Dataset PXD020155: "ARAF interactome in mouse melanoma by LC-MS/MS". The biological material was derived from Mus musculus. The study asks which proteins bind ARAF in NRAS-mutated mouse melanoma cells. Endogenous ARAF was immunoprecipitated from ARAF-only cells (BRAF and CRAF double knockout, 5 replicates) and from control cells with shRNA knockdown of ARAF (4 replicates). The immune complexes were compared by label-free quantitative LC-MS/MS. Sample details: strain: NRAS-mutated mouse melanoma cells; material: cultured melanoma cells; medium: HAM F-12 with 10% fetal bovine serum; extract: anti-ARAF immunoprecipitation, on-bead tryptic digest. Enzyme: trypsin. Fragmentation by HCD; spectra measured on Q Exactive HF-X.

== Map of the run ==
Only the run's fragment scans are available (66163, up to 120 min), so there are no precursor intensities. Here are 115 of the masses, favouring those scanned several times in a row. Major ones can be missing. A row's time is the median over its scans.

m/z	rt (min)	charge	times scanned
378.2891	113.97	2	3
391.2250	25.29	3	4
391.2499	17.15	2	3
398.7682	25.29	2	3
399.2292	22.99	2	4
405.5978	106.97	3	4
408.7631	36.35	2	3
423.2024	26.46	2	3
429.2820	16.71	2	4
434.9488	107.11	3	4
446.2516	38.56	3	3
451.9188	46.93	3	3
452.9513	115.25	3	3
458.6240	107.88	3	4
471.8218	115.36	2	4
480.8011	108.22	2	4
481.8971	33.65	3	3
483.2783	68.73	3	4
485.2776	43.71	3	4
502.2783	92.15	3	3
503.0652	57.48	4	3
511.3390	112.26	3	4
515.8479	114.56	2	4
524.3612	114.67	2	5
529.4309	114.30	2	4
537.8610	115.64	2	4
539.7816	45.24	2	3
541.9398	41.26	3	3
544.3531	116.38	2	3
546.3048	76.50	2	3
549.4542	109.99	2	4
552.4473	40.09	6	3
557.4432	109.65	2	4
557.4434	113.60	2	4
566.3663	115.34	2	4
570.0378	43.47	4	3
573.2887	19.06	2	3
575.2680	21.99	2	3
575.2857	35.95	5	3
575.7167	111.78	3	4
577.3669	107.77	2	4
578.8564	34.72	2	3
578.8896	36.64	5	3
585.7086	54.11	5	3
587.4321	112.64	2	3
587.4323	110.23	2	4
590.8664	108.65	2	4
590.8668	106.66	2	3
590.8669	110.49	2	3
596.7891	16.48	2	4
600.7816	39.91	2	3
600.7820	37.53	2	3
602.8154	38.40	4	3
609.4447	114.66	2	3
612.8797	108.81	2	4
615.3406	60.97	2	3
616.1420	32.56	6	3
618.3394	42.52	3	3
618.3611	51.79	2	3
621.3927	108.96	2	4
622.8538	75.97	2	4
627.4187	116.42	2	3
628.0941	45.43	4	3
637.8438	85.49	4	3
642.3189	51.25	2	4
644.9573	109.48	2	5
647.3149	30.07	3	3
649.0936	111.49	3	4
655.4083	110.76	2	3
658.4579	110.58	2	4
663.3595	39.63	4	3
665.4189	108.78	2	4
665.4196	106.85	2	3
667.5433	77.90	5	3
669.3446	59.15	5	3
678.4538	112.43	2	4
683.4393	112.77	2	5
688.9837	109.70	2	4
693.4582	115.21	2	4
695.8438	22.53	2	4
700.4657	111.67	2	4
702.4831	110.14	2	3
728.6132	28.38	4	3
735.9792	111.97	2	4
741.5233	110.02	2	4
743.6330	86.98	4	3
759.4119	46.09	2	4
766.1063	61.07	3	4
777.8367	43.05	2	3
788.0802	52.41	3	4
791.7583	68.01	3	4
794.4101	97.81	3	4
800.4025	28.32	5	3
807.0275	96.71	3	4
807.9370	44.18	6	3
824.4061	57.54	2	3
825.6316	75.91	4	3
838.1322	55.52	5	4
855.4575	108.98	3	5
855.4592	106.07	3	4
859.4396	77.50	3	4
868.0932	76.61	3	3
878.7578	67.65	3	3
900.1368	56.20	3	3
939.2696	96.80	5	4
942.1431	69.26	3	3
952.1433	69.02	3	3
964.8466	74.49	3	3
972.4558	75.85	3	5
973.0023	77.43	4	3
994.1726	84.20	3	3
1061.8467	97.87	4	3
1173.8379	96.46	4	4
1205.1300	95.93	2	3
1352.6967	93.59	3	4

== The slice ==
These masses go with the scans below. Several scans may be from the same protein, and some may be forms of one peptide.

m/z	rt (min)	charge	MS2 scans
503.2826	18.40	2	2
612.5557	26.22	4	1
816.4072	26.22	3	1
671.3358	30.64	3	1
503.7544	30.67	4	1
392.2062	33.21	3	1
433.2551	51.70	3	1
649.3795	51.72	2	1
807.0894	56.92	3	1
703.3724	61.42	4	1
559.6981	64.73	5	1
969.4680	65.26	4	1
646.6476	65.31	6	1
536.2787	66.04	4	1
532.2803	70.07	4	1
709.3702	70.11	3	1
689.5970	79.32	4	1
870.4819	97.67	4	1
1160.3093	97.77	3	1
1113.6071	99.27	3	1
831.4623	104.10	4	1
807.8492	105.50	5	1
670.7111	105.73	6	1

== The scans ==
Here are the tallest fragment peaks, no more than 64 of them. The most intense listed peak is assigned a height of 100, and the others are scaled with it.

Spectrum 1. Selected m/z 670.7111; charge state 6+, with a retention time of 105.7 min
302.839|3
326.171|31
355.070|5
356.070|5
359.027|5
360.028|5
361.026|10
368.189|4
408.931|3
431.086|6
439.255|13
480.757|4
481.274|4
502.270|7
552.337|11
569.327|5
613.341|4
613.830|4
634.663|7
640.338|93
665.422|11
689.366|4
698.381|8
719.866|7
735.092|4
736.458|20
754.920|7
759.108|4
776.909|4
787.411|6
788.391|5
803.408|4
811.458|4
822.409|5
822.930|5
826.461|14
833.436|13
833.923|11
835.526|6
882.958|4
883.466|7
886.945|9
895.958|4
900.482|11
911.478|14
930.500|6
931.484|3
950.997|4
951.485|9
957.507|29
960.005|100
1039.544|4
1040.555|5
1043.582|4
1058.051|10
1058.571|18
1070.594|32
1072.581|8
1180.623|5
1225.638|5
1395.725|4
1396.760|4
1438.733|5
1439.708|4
Assignments:
326.171,internal PLD
439.255,internal IPLD
481.274,internal PGVNI
502.270,internal KEMI
552.337,internal PLDLL
569.327,b6+
640.338,y16+++
665.422,internal PLDLLL
689.366,y5+
698.381,b13++
719.866,y11++
754.920,b14++
811.458,b15++
826.461,b8+
833.436,y13++
882.958,y14++
883.466,y14++ isotope
911.478,y15++
930.500,y7+
950.997,y16-H2O++
951.485,y16-NH3++
957.507,b9+
960.005,y16++
1043.582,y8+
1058.051,y18++
1070.594,b10+
1180.623,y9+
1438.733,y11+
Sequence: GILDAVKEMIPLDLLLAVPVPGVNIEEHLQLRQEEK
Confidence: fairly confident
Runners-up: none in contention
Protein: E3 ubiquitin-protein ligase MYCBP2 (Mycbp2, Q7TPH6)

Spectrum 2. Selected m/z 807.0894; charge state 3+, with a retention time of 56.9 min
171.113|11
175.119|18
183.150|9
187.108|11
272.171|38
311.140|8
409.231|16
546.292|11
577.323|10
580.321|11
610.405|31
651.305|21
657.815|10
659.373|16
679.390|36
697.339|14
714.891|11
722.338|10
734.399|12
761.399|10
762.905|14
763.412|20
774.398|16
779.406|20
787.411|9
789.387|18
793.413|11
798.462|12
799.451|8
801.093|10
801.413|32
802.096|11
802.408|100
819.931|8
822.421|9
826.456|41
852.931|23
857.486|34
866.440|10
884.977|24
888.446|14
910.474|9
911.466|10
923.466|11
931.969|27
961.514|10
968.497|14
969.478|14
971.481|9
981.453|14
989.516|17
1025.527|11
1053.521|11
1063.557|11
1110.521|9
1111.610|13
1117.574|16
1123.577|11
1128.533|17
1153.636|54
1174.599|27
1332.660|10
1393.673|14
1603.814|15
Assignments:
175.119,y1+
761.399,y20+++
793.413,b15-NH3++
801.093,precursor-H2O+++
801.413,precursor-NH3+++
884.977,y16++
971.481,y8+
1063.557,y19++
Sequence: HRLEDGRGPLVFAGPIFMNHR
Confidence: tentative
Runners-up: none in contention
Protein: E3 ubiquitin-protein ligase MYCBP2 (Mycbp2, Q7TPH6), if the peptide is right

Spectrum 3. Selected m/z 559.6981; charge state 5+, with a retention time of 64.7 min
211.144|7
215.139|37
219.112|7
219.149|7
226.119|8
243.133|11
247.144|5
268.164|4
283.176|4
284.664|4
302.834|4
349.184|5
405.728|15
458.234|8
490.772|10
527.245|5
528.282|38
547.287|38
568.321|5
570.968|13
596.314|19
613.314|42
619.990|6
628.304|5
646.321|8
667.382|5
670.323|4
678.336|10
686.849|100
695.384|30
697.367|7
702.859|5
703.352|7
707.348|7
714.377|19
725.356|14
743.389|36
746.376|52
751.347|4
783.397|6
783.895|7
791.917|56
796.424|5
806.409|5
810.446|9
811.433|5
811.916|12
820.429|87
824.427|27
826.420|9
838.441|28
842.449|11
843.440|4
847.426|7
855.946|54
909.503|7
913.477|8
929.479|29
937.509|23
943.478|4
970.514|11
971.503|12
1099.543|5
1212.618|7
Assignments:
211.144,internal PL
215.139,a2+
219.112,internal FA
219.149,internal VF-CO
226.119,internal AGP
243.133,b2+
247.144,internal VF
268.164,internal GPL
458.234,y11+++
490.772,y8++
528.282,y13+++
547.287,y14+++
570.968,y15+++
613.314,y10++
619.990,y16+++
628.304,b6+
678.336,y11-NH3++
686.849,y11++
707.348,b7-H2O+
725.356,b7+
743.389,y12++
746.376,b20+++
783.397,y13-NH3++
783.895,y13-NH3++ isotope
791.917,y13++
810.446,a8+
811.916,y14-NH3++
820.429,y14++
838.441,b8+
847.426,y15-NH3++
855.946,y15++
929.479,y16++
937.509,b9+
Sequence: LEDGRGPLVFAGPIFMNHREQALAR
Confidence: confident
Runners-up: none in contention
Protein: E3 ubiquitin-protein ligase MYCBP2 (Mycbp2, Q7TPH6)

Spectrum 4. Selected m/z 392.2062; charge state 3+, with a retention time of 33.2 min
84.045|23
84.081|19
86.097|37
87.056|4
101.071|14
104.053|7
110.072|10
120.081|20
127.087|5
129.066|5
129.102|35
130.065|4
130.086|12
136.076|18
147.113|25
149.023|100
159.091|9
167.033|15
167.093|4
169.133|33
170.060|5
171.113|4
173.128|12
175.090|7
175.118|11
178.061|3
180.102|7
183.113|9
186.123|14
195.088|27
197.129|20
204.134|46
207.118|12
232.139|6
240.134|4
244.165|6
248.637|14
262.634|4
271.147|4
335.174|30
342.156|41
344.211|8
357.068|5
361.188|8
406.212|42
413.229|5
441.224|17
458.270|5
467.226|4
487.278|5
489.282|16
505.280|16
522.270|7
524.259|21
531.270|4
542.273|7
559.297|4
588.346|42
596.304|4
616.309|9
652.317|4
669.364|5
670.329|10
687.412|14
Assignments:
84.045,immonium Q-NH3
84.081,immonium K-NH3
101.071,immonium Q
104.053,immonium M
110.072,immonium H
120.081,immonium F
129.102,y1-H2O+
130.086,y1-NH3+
147.113,y1+
167.093,a2+
186.123,y2-H2O+
195.088,b2+
204.134,y2+
262.634,b5-H2O++
335.174,y3+
342.156,b3+
406.212,y4+
413.229,a4+
441.224,b4+
505.280,y5+
524.259,b5-H2O+
542.273,b5+
559.297,y10++
616.309,y6-NH3+
652.317,b6-H2O+
670.329,b6+
Sequence: GHFVTQVAMGK
Confidence: confident
Runners-up: none in contention
Protein: E3 ubiquitin-protein ligase MYCBP2 (Mycbp2, Q7TPH6)

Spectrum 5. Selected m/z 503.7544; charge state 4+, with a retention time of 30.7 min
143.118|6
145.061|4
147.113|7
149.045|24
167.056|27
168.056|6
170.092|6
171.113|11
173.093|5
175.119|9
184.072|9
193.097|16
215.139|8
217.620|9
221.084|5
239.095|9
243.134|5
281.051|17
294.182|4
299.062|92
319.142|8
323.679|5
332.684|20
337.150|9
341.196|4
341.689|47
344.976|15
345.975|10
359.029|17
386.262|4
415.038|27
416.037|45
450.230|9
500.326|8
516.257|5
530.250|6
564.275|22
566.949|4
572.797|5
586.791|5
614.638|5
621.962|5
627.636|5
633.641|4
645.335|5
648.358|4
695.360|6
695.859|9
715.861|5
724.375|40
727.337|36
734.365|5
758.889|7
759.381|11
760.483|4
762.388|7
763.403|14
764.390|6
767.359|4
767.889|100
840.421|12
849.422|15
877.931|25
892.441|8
Assignments:
143.118,a2+
171.113,b2+
175.119,y1+
450.230,y4+
564.275,y5+
586.791,b12++
614.638,y17+++
633.641,y18+++
645.335,y11++
695.859,y12++
715.861,b14-H2O++
724.375,y13++
727.337,y6+
758.889,y14-H2O++
759.381,y14-NH3++
767.889,y14++
840.421,y7+
849.422,y15++
877.931,y16++
Sequence: IGSGYSGTVRGHIYNSTSR
Confidence: confident
Runners-up: none in contention
Protein: E3 ubiquitin-protein ligase MYCBP2 (Mycbp2, Q7TPH6)

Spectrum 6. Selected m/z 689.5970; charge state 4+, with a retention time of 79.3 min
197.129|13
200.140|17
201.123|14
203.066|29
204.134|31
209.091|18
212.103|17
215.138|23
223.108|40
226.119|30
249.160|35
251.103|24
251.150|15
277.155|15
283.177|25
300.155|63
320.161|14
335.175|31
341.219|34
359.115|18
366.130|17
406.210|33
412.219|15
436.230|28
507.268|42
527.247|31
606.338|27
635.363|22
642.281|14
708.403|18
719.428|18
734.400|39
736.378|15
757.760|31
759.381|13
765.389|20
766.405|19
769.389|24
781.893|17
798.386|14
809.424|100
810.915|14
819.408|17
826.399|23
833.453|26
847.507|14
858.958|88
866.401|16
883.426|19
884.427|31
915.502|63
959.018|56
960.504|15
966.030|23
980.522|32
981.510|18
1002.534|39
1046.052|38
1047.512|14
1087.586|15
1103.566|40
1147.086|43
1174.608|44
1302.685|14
Compared with scan 4, the neutral mass is about 1580.76 Da heavier. The peaks in common include scan 4's y2+, y3+ and y4+.
Assignments:
201.123,internal SL
203.066,internal SD
204.134,y2+
223.108,internal YS-CO
249.160,internal IY-CO
251.103,internal YS
277.155,internal IY
300.155,b3+
335.175,y3+
366.130,internal YSD
406.210,y4+
708.403,y13++
809.424,y15++
819.408,y23+++
833.453,y8+
858.958,y16++
915.502,y17++
959.018,y18++
980.522,y9+
1002.534,y19++
1046.052,y20++
1103.566,y21++
1147.086,y22++
1174.608,y11+
1302.685,y12+
Sequence: DAIYSDSSSLVSDLKGHFVTQVAMGK
Confidence: confident
Runners-up: none in contention
Protein: E3 ubiquitin-protein ligase MYCBP2 (Mycbp2, Q7TPH6)

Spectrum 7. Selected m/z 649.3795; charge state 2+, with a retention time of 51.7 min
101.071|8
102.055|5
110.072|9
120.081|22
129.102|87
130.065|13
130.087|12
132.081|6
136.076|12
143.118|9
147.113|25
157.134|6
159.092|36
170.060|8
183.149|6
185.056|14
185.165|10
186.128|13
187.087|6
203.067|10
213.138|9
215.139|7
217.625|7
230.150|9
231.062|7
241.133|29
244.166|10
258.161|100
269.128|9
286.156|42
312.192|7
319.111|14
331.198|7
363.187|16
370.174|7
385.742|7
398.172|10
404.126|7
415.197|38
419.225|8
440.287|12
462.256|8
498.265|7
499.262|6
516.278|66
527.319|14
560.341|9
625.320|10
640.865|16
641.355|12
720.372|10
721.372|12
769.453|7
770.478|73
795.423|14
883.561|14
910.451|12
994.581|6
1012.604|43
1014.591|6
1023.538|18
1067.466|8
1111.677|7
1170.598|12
Assignments:
102.055,immonium E
129.102,y1-H2O+
130.087,y1-NH3+
147.113,y1+
159.092,immonium W
215.139,internal IT
230.150,internal TK
244.166,y2+
258.161,a2+
286.156,b2+
312.192,internal PIT
331.198,y3+
385.742,y7++
415.197,b3+
440.287,internal PITK
527.319,internal PITKS
560.341,y5+
640.865,precursor-NH3++
770.478,y7+
883.561,y8+
1012.604,y9+
1111.677,y10+
Sequence: WVELPITKSPK
Confidence: confident
Runners-up: none in contention
Protein: E3 ubiquitin-protein ligase MYCBP2 (Mycbp2, Q7TPH6)
Another precursor seems to contribute: KFLDGIYVSEK/2 at m/z 649.85, with y3+ 363.187, y4+ 462.256, y5+ 625.320, y7+ 795.423, y8+ 910.451, y9+ 1023.538, y10+ 1170.598

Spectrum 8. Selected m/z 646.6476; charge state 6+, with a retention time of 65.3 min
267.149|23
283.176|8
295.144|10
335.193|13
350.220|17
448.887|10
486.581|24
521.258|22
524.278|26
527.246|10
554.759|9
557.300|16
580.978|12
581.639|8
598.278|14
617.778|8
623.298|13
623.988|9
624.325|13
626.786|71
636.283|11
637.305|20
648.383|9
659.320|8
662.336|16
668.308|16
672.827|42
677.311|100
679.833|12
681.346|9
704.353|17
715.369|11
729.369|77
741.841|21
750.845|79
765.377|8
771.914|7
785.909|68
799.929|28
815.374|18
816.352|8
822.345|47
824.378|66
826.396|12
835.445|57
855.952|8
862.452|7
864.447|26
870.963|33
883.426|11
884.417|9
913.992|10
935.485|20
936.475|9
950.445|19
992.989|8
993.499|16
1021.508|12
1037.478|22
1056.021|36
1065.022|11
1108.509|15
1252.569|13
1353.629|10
Assignments:
267.149,internal FF-CO
295.144,internal FF
335.193,y3+
350.220,b3+
448.887,b13+++
486.581,b14+++
521.258,y5+
524.278,b15+++
554.759,y11++
557.300,b16+++
580.978,b17+++
598.278,y12++
617.778,y13-H2O++
623.988,b18+++
624.325,b18+++ isotope
626.786,y13++
636.283,y6+
637.305,b12++
662.336,b19+++
668.308,y14-H2O++
672.827,b13++
677.311,y14++
681.346,b20+++
729.369,b14++
741.841,y15-H2O++
750.845,y15++
785.909,b15++
815.374,y16-H2O++
822.345,y8+
824.378,y16++
835.445,b16++
870.963,b17++
935.485,b18++
950.445,y9+
992.989,b19++
993.499,b19++ isotope
1021.508,b20++
1037.478,y10+
1056.021,b21-H2O++
1065.022,b21++
1108.509,y11+
1252.569,y13+
1353.629,y14+
Sequence: IVHFSVGHDGSHALLVAEDGSVFFTGSASKGEDGESTK
Confidence: confident
Runners-up: none in contention
Protein: E3 ubiquitin-protein ligase MYCBP2 (Mycbp2, Q7TPH6)

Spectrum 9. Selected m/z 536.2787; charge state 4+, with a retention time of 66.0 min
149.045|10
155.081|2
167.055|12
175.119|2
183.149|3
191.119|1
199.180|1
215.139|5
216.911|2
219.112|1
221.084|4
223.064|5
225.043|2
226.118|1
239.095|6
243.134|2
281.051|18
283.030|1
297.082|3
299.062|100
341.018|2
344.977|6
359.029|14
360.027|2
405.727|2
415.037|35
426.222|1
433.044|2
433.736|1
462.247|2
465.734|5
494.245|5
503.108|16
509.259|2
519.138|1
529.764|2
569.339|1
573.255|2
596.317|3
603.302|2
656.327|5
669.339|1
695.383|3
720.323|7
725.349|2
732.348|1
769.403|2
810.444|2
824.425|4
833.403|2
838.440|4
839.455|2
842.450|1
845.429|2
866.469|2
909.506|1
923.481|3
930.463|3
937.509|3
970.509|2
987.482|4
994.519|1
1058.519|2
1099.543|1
Against scan 3, this peptide measures about 652.37 Da lighter. Recurring here: that scan's b2+, b8+ and b9+. Shifted by that mass, divided by the ion's charge: scan 3's y13++ to 465.734 (y7++ here), y14++ to 494.245 (y8++ here), y15++ to 529.764 (y9++ here), y16++ to 603.302 (y10++ here).
Assignments:
175.119,y1+
215.139,a2+
243.134,b2+
426.222,y3+
433.736,y7-CH4SO++
462.247,y8-CH4SO++
465.734,y7++
494.245,y8++
509.259,y4-CH4SO+
529.764,y9++
573.255,y4+
603.302,y10++
656.327,y5-CH4SO+
720.323,y5+
810.444,a8+
833.403,y6+
838.440,b8+
866.469,y7-CH4SO+
923.481,y8-CH4SO+
930.463,y7+
937.509,b9+
987.482,y8+
994.519,y9-CH4SO+
1058.519,y9+
Sequence: LEDGRGPLVFAGPIFM[Oxidation]NHR
Confidence: confident
Runners-up: none in contention
Protein: E3 ubiquitin-protein ligase MYCBP2 (Mycbp2, Q7TPH6)

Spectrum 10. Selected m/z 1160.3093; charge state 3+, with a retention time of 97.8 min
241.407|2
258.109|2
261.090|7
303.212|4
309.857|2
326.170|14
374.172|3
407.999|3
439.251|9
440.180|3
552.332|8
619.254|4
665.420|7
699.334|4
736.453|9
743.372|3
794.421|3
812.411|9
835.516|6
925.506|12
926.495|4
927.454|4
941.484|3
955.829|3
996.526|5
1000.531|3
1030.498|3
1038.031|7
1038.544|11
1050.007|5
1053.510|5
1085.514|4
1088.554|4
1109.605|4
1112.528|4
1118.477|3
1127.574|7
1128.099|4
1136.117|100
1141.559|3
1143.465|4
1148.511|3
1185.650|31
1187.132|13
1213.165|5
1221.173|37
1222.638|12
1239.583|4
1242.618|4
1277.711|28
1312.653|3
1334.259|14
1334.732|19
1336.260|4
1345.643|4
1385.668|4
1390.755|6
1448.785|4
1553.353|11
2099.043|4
Assignments:
258.109,internal QE
261.090,b2+
303.212,y2+
326.170,internal PLD
374.172,b3+
439.251,internal IPLD
665.420,internal PLDLLL
699.334,b6+
794.421,b7-H2O+
812.411,b7+
925.506,b8+
1109.605,b10+
1136.117,y19++
1185.650,y20++
1221.173,y21++
1277.711,y22++
1334.259,y23++
1448.785,y11-NH3+
1553.353,y27++
Sequence: EMIPLDLLLAVPVPGVNIEEHLQLRQEEKR
Confidence: fairly confident
Runners-up: none in contention
Protein: E3 ubiquitin-protein ligase MYCBP2 (Mycbp2, Q7TPH6)

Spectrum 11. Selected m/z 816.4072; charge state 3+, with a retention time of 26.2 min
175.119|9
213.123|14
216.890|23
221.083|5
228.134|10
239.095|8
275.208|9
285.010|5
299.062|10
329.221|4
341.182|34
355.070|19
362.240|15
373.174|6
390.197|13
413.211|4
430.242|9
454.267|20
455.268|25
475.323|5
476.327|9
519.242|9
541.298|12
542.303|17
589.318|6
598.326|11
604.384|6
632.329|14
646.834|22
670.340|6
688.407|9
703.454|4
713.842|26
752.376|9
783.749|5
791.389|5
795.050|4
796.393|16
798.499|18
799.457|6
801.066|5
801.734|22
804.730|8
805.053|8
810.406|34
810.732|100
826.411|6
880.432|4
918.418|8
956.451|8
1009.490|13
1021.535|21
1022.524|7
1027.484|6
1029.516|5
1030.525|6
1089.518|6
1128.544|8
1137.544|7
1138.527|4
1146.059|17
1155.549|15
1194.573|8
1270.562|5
Assignments:
175.119,y1+
413.211,y4-NH3+
430.242,y4+
589.318,b10++
646.834,b11++
713.842,y14++
810.406,precursor-H2O+++
810.732,precursor-NH3+++
956.451,y10+
1009.490,b19++
1021.535,b9+
1027.484,y11+
1089.518,y21++
1128.544,b22-NH3++
1137.544,y12-H2O+
1138.527,y12-NH3+
1146.059,y22++
1155.549,y12+
1270.562,y13+
Sequence: RIYTTALSDRDQAGSSTGHPASR
Confidence: fairly confident
Runners-up: none in contention
Protein: E3 ubiquitin-protein ligase MYCBP2 (Mycbp2, Q7TPH6)

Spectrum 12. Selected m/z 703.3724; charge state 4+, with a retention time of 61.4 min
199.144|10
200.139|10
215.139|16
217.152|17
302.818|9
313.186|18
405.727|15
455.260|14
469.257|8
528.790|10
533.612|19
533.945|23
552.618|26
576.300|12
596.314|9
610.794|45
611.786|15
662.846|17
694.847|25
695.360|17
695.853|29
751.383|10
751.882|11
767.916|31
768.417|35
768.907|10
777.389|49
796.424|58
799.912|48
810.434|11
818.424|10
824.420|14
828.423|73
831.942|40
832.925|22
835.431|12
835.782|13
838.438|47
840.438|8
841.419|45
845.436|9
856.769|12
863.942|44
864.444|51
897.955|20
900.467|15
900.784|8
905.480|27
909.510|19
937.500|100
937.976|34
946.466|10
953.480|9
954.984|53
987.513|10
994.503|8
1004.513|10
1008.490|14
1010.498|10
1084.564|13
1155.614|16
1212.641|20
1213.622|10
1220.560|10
Compared with scan 3, this peptide measures about 16.01 Da heavier. The peaks in common include scan 3's b8+ and b9+. Moved by the same mass, divided by the ion's charge: that scan's y11++ to 694.847, y12++ to 751.383, y13++ to 799.912, y13+++ to 533.612, y14++ to 828.423.
Assignments:
215.139,a2+
313.186,internal QAL
469.257,b9++
533.612,y13+++
533.945,y13+++ isotope
552.618,y14+++
576.300,y15+++
662.846,y11-CH4SO++
694.847,y11++
751.383,y12++
751.882,y12++ isotope
767.916,y13-CH4SO++
768.417,y13-CH4SO++ isotope
796.424,y14-CH4SO++
799.912,y13++
818.424,y22+++
828.423,y14++
831.942,y15-CH4SO++
838.438,b8+
856.769,y23+++
863.942,y15++
864.444,y15++ isotope
909.510,a9+
937.500,b9+
1084.564,b10+
1155.614,b11+
1212.641,b12+
Sequence: LEDGRGPLVFAGPIFM[Oxidation]NHREQALAR
Confidence: fairly confident
Runners-up: none in contention
Protein: E3 ubiquitin-protein ligase MYCBP2 (Mycbp2, Q7TPH6)

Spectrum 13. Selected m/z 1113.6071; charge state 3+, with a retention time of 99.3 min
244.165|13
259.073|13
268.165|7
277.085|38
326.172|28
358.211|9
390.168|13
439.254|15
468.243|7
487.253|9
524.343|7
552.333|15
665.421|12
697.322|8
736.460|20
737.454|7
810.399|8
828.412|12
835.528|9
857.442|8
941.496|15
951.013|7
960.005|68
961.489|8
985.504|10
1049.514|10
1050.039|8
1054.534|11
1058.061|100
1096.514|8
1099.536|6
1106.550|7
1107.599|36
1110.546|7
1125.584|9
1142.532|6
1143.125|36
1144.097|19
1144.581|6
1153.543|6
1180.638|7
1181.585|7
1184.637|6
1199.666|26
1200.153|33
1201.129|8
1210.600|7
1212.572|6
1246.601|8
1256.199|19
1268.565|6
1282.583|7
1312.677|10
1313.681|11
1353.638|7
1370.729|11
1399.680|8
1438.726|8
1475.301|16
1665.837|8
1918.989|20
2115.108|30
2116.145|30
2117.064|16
Relative to scan 1, the neutral mass is about 680.42 Da lighter. Recurring here: that scan's y9+, y11+, y16++ and y18++. Moved by the same mass: that scan's b9+ to 277.085 (b2+ here), b10+ to 390.168 (b3+ here).
Assignments:
259.073,b2-H2O+
268.165,internal AVP
277.085,b2+
326.172,b3-CH4SO+
390.168,b3+
439.254,internal IPLD
552.333,internal PLDLL
665.421,internal PLDLLL
697.322,b6-H2O+
810.399,b7-H2O+
828.412,b7+
941.496,b8+
951.013,y16-H2O++
960.005,y16++
1058.061,y18++
1107.599,y19++
1143.125,y20++
1180.638,y9+
1199.666,y21++
1256.199,y22++
1438.726,y11+
1475.301,y26++
1665.837,y13+
1918.989,y16+
2115.108,y18+
Sequence: EM[Oxidation]IPLDLLLAVPVPGVNIEEHLQLRQEEK
Confidence: fairly confident
Runners-up: none in contention
Protein: E3 ubiquitin-protein ligase MYCBP2 (Mycbp2, Q7TPH6)

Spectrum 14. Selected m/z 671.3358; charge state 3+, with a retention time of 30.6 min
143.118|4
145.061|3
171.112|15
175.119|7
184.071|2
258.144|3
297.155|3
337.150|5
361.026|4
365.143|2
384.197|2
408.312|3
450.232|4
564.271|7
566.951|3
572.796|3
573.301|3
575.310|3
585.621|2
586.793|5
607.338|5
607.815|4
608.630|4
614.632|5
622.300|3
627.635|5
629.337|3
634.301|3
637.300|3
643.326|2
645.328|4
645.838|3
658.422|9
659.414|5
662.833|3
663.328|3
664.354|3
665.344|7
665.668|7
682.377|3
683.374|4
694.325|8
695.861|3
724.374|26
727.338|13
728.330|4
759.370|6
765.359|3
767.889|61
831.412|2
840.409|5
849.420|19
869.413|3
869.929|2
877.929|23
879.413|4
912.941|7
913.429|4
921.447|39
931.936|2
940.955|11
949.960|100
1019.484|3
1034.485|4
Same neutral mass as scan 5, at another charge and at about the same time. The peaks in common include that scan's y7+, y11++, y12++, y13++, y14++, y15++, y16++ and y17+++.
Assignments:
143.118,a2+
145.061,internal GS
171.112,b2+
175.119,y1+
258.144,b3+
297.155,b4-H2O+
365.143,internal YNS
450.232,y4+
564.271,y5+
585.621,y16+++
586.793,b12++
614.632,y17+++
643.326,b13++
645.328,y11++
665.668,precursor-NH3+++
695.861,y12++
724.374,y13++
727.338,y6+
759.370,y14-NH3++
767.889,y14++
840.409,y7+
849.420,y15++
869.413,y16-NH3++
877.929,y16++
912.941,y17-NH3++
921.447,y17++
940.955,y18-H2O++
949.960,y18++
1034.485,y9+
Sequence: IGSGYSGTVRGHIYNSTSR
Confidence: confident
Runners-up: none in contention
Protein: E3 ubiquitin-protein ligase MYCBP2 (Mycbp2, Q7TPH6)

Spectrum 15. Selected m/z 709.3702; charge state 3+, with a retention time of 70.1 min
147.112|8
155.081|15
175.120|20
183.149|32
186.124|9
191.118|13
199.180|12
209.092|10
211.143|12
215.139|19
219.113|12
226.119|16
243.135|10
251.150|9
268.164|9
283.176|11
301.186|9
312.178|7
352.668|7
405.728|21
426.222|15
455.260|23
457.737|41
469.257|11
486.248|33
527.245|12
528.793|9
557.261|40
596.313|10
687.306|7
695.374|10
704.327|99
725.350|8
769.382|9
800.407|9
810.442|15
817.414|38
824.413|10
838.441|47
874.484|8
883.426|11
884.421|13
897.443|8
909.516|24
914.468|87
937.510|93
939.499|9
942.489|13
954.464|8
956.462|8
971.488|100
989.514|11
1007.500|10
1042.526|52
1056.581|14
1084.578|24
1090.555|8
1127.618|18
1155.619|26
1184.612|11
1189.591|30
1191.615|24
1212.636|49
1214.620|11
Relative to scan 9, the neutral mass is about 16.00 Da lighter. Recurring here: scan 9's b2+, b8+, b9+, y1+ and y3+. Shifted by that mass, divided by the ion's charge: that scan's y4+ to 557.261, y5+ to 704.327, y6+ to 817.414, y7+ to 914.468, y7++ to 457.737.
Assignments:
155.081,internal GP
175.120,y1+
183.149,internal PL-CO
191.118,internal FA-CO
211.143,internal PL
215.139,a2+
219.113,internal FA
226.119,internal AGP
243.135,b2+
268.164,internal GPL
312.178,y2+
352.668,y5++
426.222,y3+
457.737,y7++
469.257,b9++
486.248,y8++
557.261,y4+
687.306,y5-NH3+
704.327,y5+
810.442,a8+
817.414,y6+
838.441,b8+
897.443,y7-NH3+
909.516,a9+
914.468,y7+
937.510,b9+
942.489,y17++
954.464,y8-NH3+
971.488,y8+
1042.526,y9+
1056.581,a10+
1084.578,b10+
1127.618,a11+
1155.619,b11+
1189.591,y10+
1212.636,b12+
Sequence: LEDGRGPLVFAGPIFMNHR
Confidence: confident
Runners-up: none in contention
Protein: E3 ubiquitin-protein ligase MYCBP2 (Mycbp2, Q7TPH6)

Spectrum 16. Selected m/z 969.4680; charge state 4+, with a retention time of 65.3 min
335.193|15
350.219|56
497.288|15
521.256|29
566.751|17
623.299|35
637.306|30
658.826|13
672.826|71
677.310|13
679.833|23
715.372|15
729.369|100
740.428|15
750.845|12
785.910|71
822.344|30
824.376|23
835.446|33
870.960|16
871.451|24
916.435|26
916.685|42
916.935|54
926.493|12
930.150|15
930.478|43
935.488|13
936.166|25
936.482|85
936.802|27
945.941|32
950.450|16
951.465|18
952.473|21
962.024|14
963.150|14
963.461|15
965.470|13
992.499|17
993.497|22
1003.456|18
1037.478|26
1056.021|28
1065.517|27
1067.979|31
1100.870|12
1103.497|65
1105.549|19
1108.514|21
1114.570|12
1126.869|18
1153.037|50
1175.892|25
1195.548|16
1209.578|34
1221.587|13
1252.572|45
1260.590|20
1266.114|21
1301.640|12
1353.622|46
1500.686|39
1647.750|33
Same neutral mass as scan 8, in a different charge state and at about the same time. The peaks in common include scan 8's y9+, y10+, y11+, y13+, y14+, y14++, y15++ and y16++.
Assignments:
335.193,y3+
350.219,b3+
497.288,b4+
521.256,y5+
637.306,b12++
672.826,b13++
677.310,y14++
729.369,b14++
750.845,y15++
785.910,b15++
822.344,y8+
824.376,y16++
835.446,b16++
870.960,b17++
916.435,y36++++
916.685,y36++++ isotope
916.935,y36++++ 2nd isotope
926.493,b18-H2O++
935.488,b18++
945.941,y19++
950.450,y9+
992.499,b9+
1003.456,y20++
1037.478,y10+
1056.021,b21-H2O++
1067.979,y21++
1103.497,y22++
1105.549,b22-H2O++
1108.514,y11+
1114.570,b22++
1126.869,y34+++
1153.037,y23++
1175.892,y35+++
1195.548,y12+
1209.578,y24++
1221.587,y36+++
1252.572,y13+
1266.114,y25++
1301.640,y26++
1353.622,y14+
1500.686,y15+
1647.750,y16+
Sequence: IVHFSVGHDGSHALLVAEDGSVFFTGSASKGEDGESTK
Confidence: confident
Runners-up: none in contention
Protein: E3 ubiquitin-protein ligase MYCBP2 (Mycbp2, Q7TPH6)

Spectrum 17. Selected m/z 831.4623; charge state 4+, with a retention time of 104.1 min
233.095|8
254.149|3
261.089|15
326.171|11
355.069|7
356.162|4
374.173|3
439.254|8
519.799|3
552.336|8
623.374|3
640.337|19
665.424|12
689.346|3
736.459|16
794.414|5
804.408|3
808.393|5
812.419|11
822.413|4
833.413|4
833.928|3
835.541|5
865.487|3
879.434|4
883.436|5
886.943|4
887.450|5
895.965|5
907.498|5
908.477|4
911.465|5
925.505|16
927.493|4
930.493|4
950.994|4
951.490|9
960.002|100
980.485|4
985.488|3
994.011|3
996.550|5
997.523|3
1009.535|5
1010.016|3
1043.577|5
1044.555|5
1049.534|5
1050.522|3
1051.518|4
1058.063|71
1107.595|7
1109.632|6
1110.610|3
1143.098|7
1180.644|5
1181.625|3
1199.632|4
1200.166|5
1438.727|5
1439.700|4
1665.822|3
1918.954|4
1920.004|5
Relative to scan 13, this peptide measures about 15.98 Da lighter. Recurring here: scan 13's y9+, y11+, y16++, y18++ and y19++. Moved by the same mass: scan 13's b7+ to 812.419, b8+ to 925.505.
Assignments:
233.095,a2+
254.149,internal VPG
261.089,b2+
326.171,internal PLD
356.162,b3-H2O+
374.173,b3+
439.254,internal IPLD
552.336,internal PLDLL
640.337,y16+++
665.424,internal PLDLLL
794.414,b7-H2O+
812.419,b7+
907.498,b8-H2O+
911.465,y15++
925.505,b8+
930.493,y7+
950.994,y16-H2O++
951.490,y16-NH3++
960.002,y16++
1009.535,y17++
1043.577,y8+
1058.063,y18++
1107.595,y19++
1109.632,b10+
1180.644,y9+
1438.727,y11+
Sequence: EMIPLDLLLAVPVPGVNIEEHLQLRQEEK
Confidence: fairly confident
Runners-up: none in contention
Protein: E3 ubiquitin-protein ligase MYCBP2 (Mycbp2, Q7TPH6)

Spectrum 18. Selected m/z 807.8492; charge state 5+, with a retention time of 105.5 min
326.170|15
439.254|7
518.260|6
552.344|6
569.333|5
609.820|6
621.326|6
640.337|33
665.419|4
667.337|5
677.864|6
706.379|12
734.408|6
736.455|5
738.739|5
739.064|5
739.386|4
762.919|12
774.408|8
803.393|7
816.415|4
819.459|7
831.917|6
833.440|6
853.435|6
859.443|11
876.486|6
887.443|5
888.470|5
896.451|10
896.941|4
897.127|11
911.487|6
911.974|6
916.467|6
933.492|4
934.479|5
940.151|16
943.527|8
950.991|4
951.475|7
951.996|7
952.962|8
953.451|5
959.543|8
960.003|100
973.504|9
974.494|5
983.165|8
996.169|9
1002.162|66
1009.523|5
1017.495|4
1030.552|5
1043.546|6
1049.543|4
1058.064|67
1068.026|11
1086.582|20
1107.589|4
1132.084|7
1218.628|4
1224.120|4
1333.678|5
Relative to scan 1, this peptide measures about 15.99 Da heavier. Shared peaks include that scan's b6+, y13++, y15++, y16++, y16+++ and y18++. Moved by the same mass, divided by the ion's charge: scan 1's b9+ to 973.504, b10+ to 1086.582, b13++ to 706.379, b14++ to 762.919, b15++ to 819.459.
Assignments:
326.170,internal PLD
439.254,internal IPLD
518.260,internal KEM[Oxidation]I
552.344,internal PLDLL
569.333,b6+
640.337,y16+++
665.419,internal PLDLLL
706.379,b13++
738.739,y19+++
762.919,b14++
819.459,b15++
833.440,y13++
911.487,y15++
950.991,y16-H2O++
951.475,y16-NH3++
960.003,y16++
973.504,b9+
1009.523,y17++
1049.543,y18-NH3++
1058.064,y18++
1086.582,b10+
1107.589,y19++
Sequence: GILDAVKEM[Oxidation]IPLDLLLAVPVPGVNIEEHLQLRQEEK
Confidence: fairly confident
Runners-up: none in contention
Protein: E3 ubiquitin-protein ligase MYCBP2 (Mycbp2, Q7TPH6)

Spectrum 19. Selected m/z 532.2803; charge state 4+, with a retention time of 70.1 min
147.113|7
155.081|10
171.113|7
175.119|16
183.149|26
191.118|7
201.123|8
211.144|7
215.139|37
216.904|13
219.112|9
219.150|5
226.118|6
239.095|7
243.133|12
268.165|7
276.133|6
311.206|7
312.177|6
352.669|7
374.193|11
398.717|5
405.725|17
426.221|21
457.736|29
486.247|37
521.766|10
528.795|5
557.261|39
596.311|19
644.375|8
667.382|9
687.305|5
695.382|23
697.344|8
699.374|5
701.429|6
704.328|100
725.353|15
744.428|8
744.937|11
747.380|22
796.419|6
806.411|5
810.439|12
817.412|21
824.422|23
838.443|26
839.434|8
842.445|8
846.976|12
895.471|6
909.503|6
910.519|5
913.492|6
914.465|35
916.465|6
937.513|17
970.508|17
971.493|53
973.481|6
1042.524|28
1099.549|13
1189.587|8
Same neutral mass as scan 15, in a different charge state and at about the same time. Recurring here: that scan's y5++, y6+, y7+, y7++, y8+, y8++, y9+ and y10+.
Assignments:
155.081,internal GP
175.119,y1+
183.149,internal PL-CO
191.118,internal FA-CO
211.144,internal PL
215.139,a2+
219.112,internal FA
226.118,internal AGP
243.133,b2+
268.165,internal GPL
276.133,internal FAG
312.177,y2+
352.669,y5++
426.221,y3+
457.736,y7++
486.247,y8++
521.766,y9++
557.261,y4+
687.305,y5-NH3+
704.328,y5+
725.353,b7+
817.412,y6+
838.443,b8+
914.465,y7+
937.513,b9+
971.493,y8+
1042.524,y9+
1189.587,y10+
Sequence: LEDGRGPLVFAGPIFMNHR
Confidence: confident
Runners-up: none in contention
Protein: E3 ubiquitin-protein ligase MYCBP2 (Mycbp2, Q7TPH6)

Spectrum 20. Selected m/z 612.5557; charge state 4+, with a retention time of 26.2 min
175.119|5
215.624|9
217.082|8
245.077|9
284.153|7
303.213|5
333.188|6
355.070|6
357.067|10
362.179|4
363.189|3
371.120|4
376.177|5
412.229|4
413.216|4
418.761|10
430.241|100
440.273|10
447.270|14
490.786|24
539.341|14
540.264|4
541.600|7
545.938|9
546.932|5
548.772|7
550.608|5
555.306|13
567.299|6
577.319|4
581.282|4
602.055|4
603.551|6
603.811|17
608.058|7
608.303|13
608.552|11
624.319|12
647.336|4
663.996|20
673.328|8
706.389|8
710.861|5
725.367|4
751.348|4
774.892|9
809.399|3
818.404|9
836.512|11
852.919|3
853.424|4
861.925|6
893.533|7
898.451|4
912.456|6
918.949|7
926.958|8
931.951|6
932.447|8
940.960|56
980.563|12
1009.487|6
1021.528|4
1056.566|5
The same neutral mass as scan 11, at another charge and at about the same time. Recurring here: scan 11's b9+, b19++, y1+ and y4+.
Assignments:
175.119,y1+
215.624,y4++
284.153,y5++
333.188,y3+
363.189,y7++
412.229,y4-H2O+
413.216,y4-NH3+
430.241,y4+
545.938,b15+++
567.299,y5+
581.282,y17+++
608.058,precursor-H2O++++
608.303,precursor-NH3++++
608.552,precursor-NH3++++ isotope
624.319,y6+
673.328,b19+++
706.389,b6+
710.861,b12++
725.367,y7+
774.892,b14++
809.399,b15-H2O++
818.404,b15++
852.919,b16-H2O++
853.424,b16-H2O++ isotope
861.925,b16++
912.456,b17++
931.951,b18-H2O++
932.447,b18-NH3++
940.960,b18++
1009.487,b19++
1021.528,b9+
Sequence: RIYTTALSDRDQAGSSTGHPASR
Confidence: confident
Runners-up: none in contention
Protein: E3 ubiquitin-protein ligase MYCBP2 (Mycbp2, Q7TPH6)

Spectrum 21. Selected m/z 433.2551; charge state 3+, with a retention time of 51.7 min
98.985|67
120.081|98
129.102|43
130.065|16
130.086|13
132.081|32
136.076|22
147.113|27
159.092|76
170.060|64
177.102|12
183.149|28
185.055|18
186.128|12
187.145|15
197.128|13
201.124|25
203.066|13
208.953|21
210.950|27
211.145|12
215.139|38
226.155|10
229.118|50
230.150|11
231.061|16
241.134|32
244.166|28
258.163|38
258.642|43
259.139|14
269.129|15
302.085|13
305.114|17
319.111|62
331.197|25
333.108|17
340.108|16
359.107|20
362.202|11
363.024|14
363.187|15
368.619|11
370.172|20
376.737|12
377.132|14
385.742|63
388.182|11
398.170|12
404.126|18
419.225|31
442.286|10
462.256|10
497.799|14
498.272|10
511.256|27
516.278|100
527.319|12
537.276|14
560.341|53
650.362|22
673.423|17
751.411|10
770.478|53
The same neutral mass as scan 7, in a different charge state and at about the same time. The peaks in common include scan 7's y1+, y2+, y3+, y5+, y7+ and y7++.
Assignments:
129.102,y1-H2O+
130.086,y1-NH3+
147.113,y1+
159.092,immonium W
226.155,y2-H2O+
230.150,y4++
244.166,y2+
258.163,a2+
331.197,y3+
376.737,y7-H2O++
385.742,y7++
442.286,y8++
497.799,y9-H2O++
527.319,internal PITKS
560.341,y5+
673.423,y6+
770.478,y7+
Sequence: WVELPITKSPK
Confidence: confident
Runners-up: none in contention
Protein: E3 ubiquitin-protein ligase MYCBP2 (Mycbp2, Q7TPH6)

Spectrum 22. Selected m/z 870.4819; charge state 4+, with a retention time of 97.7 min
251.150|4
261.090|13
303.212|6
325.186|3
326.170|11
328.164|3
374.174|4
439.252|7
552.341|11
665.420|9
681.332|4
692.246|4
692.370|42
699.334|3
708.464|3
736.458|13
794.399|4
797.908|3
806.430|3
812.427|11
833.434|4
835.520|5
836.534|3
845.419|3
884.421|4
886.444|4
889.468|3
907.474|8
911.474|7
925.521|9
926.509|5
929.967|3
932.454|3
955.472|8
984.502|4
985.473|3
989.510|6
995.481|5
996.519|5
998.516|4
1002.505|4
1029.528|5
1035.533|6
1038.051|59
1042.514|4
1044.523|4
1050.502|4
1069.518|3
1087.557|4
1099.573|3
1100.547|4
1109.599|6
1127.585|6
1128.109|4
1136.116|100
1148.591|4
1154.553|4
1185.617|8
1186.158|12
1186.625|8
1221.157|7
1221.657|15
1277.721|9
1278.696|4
The same neutral mass as scan 10, at another charge and at about the same time. The peaks in common include scan 10's b3+, b6+, b7+, b8+, y2+, y19++, y21++ and y22++.
Assignments:
251.150,internal HL
261.090,b2+
303.212,y2+
326.170,internal PLD
374.174,b3+
439.252,internal IPLD
552.341,internal PLDLL
665.420,internal PLDLLL
681.332,b6-H2O+
692.370,y17+++
699.334,b6+
794.399,b7-H2O+
797.908,y12++
812.427,b7+
911.474,y14++
925.521,b8+
989.510,y16++
1029.528,y17-NH3++
1038.051,y17++
1127.585,y19-NH3++
1136.116,y19++
1221.157,y21++
1221.657,y21++ isotope
1277.721,y22++
Sequence: EMIPLDLLLAVPVPGVNIEEHLQLRQEEKR
Confidence: fairly confident
Runners-up: none in contention
Protein: E3 ubiquitin-protein ligase MYCBP2 (Mycbp2, Q7TPH6)

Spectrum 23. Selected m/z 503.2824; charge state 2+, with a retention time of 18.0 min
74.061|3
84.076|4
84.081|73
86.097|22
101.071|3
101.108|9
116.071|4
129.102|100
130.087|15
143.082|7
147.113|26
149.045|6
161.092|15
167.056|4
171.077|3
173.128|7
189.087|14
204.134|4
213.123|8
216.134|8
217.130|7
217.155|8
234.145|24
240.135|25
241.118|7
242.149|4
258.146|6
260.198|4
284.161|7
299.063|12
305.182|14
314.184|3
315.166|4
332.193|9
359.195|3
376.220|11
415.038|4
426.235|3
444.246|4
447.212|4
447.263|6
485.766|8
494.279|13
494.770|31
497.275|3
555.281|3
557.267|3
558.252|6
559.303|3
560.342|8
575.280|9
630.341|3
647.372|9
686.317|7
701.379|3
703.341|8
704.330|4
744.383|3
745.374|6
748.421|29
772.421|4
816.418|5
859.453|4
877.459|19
Assignments:
74.061,immonium T
84.081,immonium K-NH3
86.097,immonium L/I
101.108,a1+
129.102,y1-H2O+
130.087,y1-NH3+
143.082,internal AA
147.113,y1+
161.092,internal TS-CO
171.077,internal TS-H2O
189.087,internal TS
216.134,y2-H2O+
234.145,y2+
240.135,b2-H2O+
241.118,b2-NH3+
258.146,b2+
305.182,y3+
359.195,b3+
376.220,y4+
494.279,precursor-H2O++
494.770,precursor-NH3++
559.303,b5+
560.342,y6+
630.341,b6+
647.372,y7+
701.379,b7+
748.421,y8+
772.421,b8+
859.453,b9+
877.459,y9+
Sequence: KETSLAAASK
Confidence: confident
Runners-up: none in contention
Protein: E3 ubiquitin-protein ligase MYCBP2 (Mycbp2, Q7TPH6)

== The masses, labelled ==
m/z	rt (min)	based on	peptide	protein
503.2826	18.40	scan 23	KETSLAAASK	Mycbp2
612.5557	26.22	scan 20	RIYTTALSDRDQAGSSTGHPASR	Mycbp2
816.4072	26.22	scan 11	RIYTTALSDRDQAGSSTGHPASR	Mycbp2
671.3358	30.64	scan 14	IGSGYSGTVRGHIYNSTSR	Mycbp2
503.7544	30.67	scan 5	IGSGYSGTVRGHIYNSTSR	Mycbp2
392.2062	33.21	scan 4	GHFVTQVAMGK	Mycbp2
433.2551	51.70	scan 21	WVELPITKSPK	Mycbp2
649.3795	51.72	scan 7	WVELPITKSPK	Mycbp2
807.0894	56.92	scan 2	HRLEDGRGPLVFAGPIFMNHR (uncertain)	Mycbp2, if the peptide is right
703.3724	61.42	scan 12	LEDGRGPLVFAGPIFM[Oxidation]NHREQALAR	Mycbp2
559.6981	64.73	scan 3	LEDGRGPLVFAGPIFMNHREQALAR	Mycbp2
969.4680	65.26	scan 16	IVHFSVGHDGSHALLVAEDGSVFFTGSASKGEDGESTK	Mycbp2
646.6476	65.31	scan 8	IVHFSVGHDGSHALLVAEDGSVFFTGSASKGEDGESTK	Mycbp2
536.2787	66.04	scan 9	LEDGRGPLVFAGPIFM[Oxidation]NHR	Mycbp2
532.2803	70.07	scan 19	LEDGRGPLVFAGPIFMNHR	Mycbp2
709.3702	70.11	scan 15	LEDGRGPLVFAGPIFMNHR	Mycbp2
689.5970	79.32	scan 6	DAIYSDSSSLVSDLKGHFVTQVAMGK	Mycbp2
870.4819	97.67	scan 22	EMIPLDLLLAVPVPGVNIEEHLQLRQEEKR	Mycbp2
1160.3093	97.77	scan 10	EMIPLDLLLAVPVPGVNIEEHLQLRQEEKR	Mycbp2
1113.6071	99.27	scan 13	EM[Oxidation]IPLDLLLAVPVPGVNIEEHLQLRQEEK	Mycbp2
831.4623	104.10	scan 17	EMIPLDLLLAVPVPGVNIEEHLQLRQEEK	Mycbp2
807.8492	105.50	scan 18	GILDAVKEM[Oxidation]IPLDLLLAVPVPGVNIEEHLQLRQEEK	Mycbp2
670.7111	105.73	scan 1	GILDAVKEMIPLDLLLAVPVPGVNIEEHLQLRQEEK	Mycbp2

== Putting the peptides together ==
- Scans 1, 3, 4, 5, 6, 7, 8, 9, 10, 11, 12, 13, 14, 15, 16, 17, 18, 19, 20, 21, 22 and 23: 12 peptides of E3 ubiquitin-protein ligase MYCBP2 (Mycbp2, Q7TPH6). These scans cover residues 79-101, 164-173, 387-405, 571-619, 665-690, 827-863 and 872-896 of its 4749 residues. Scan 2 may belong here too.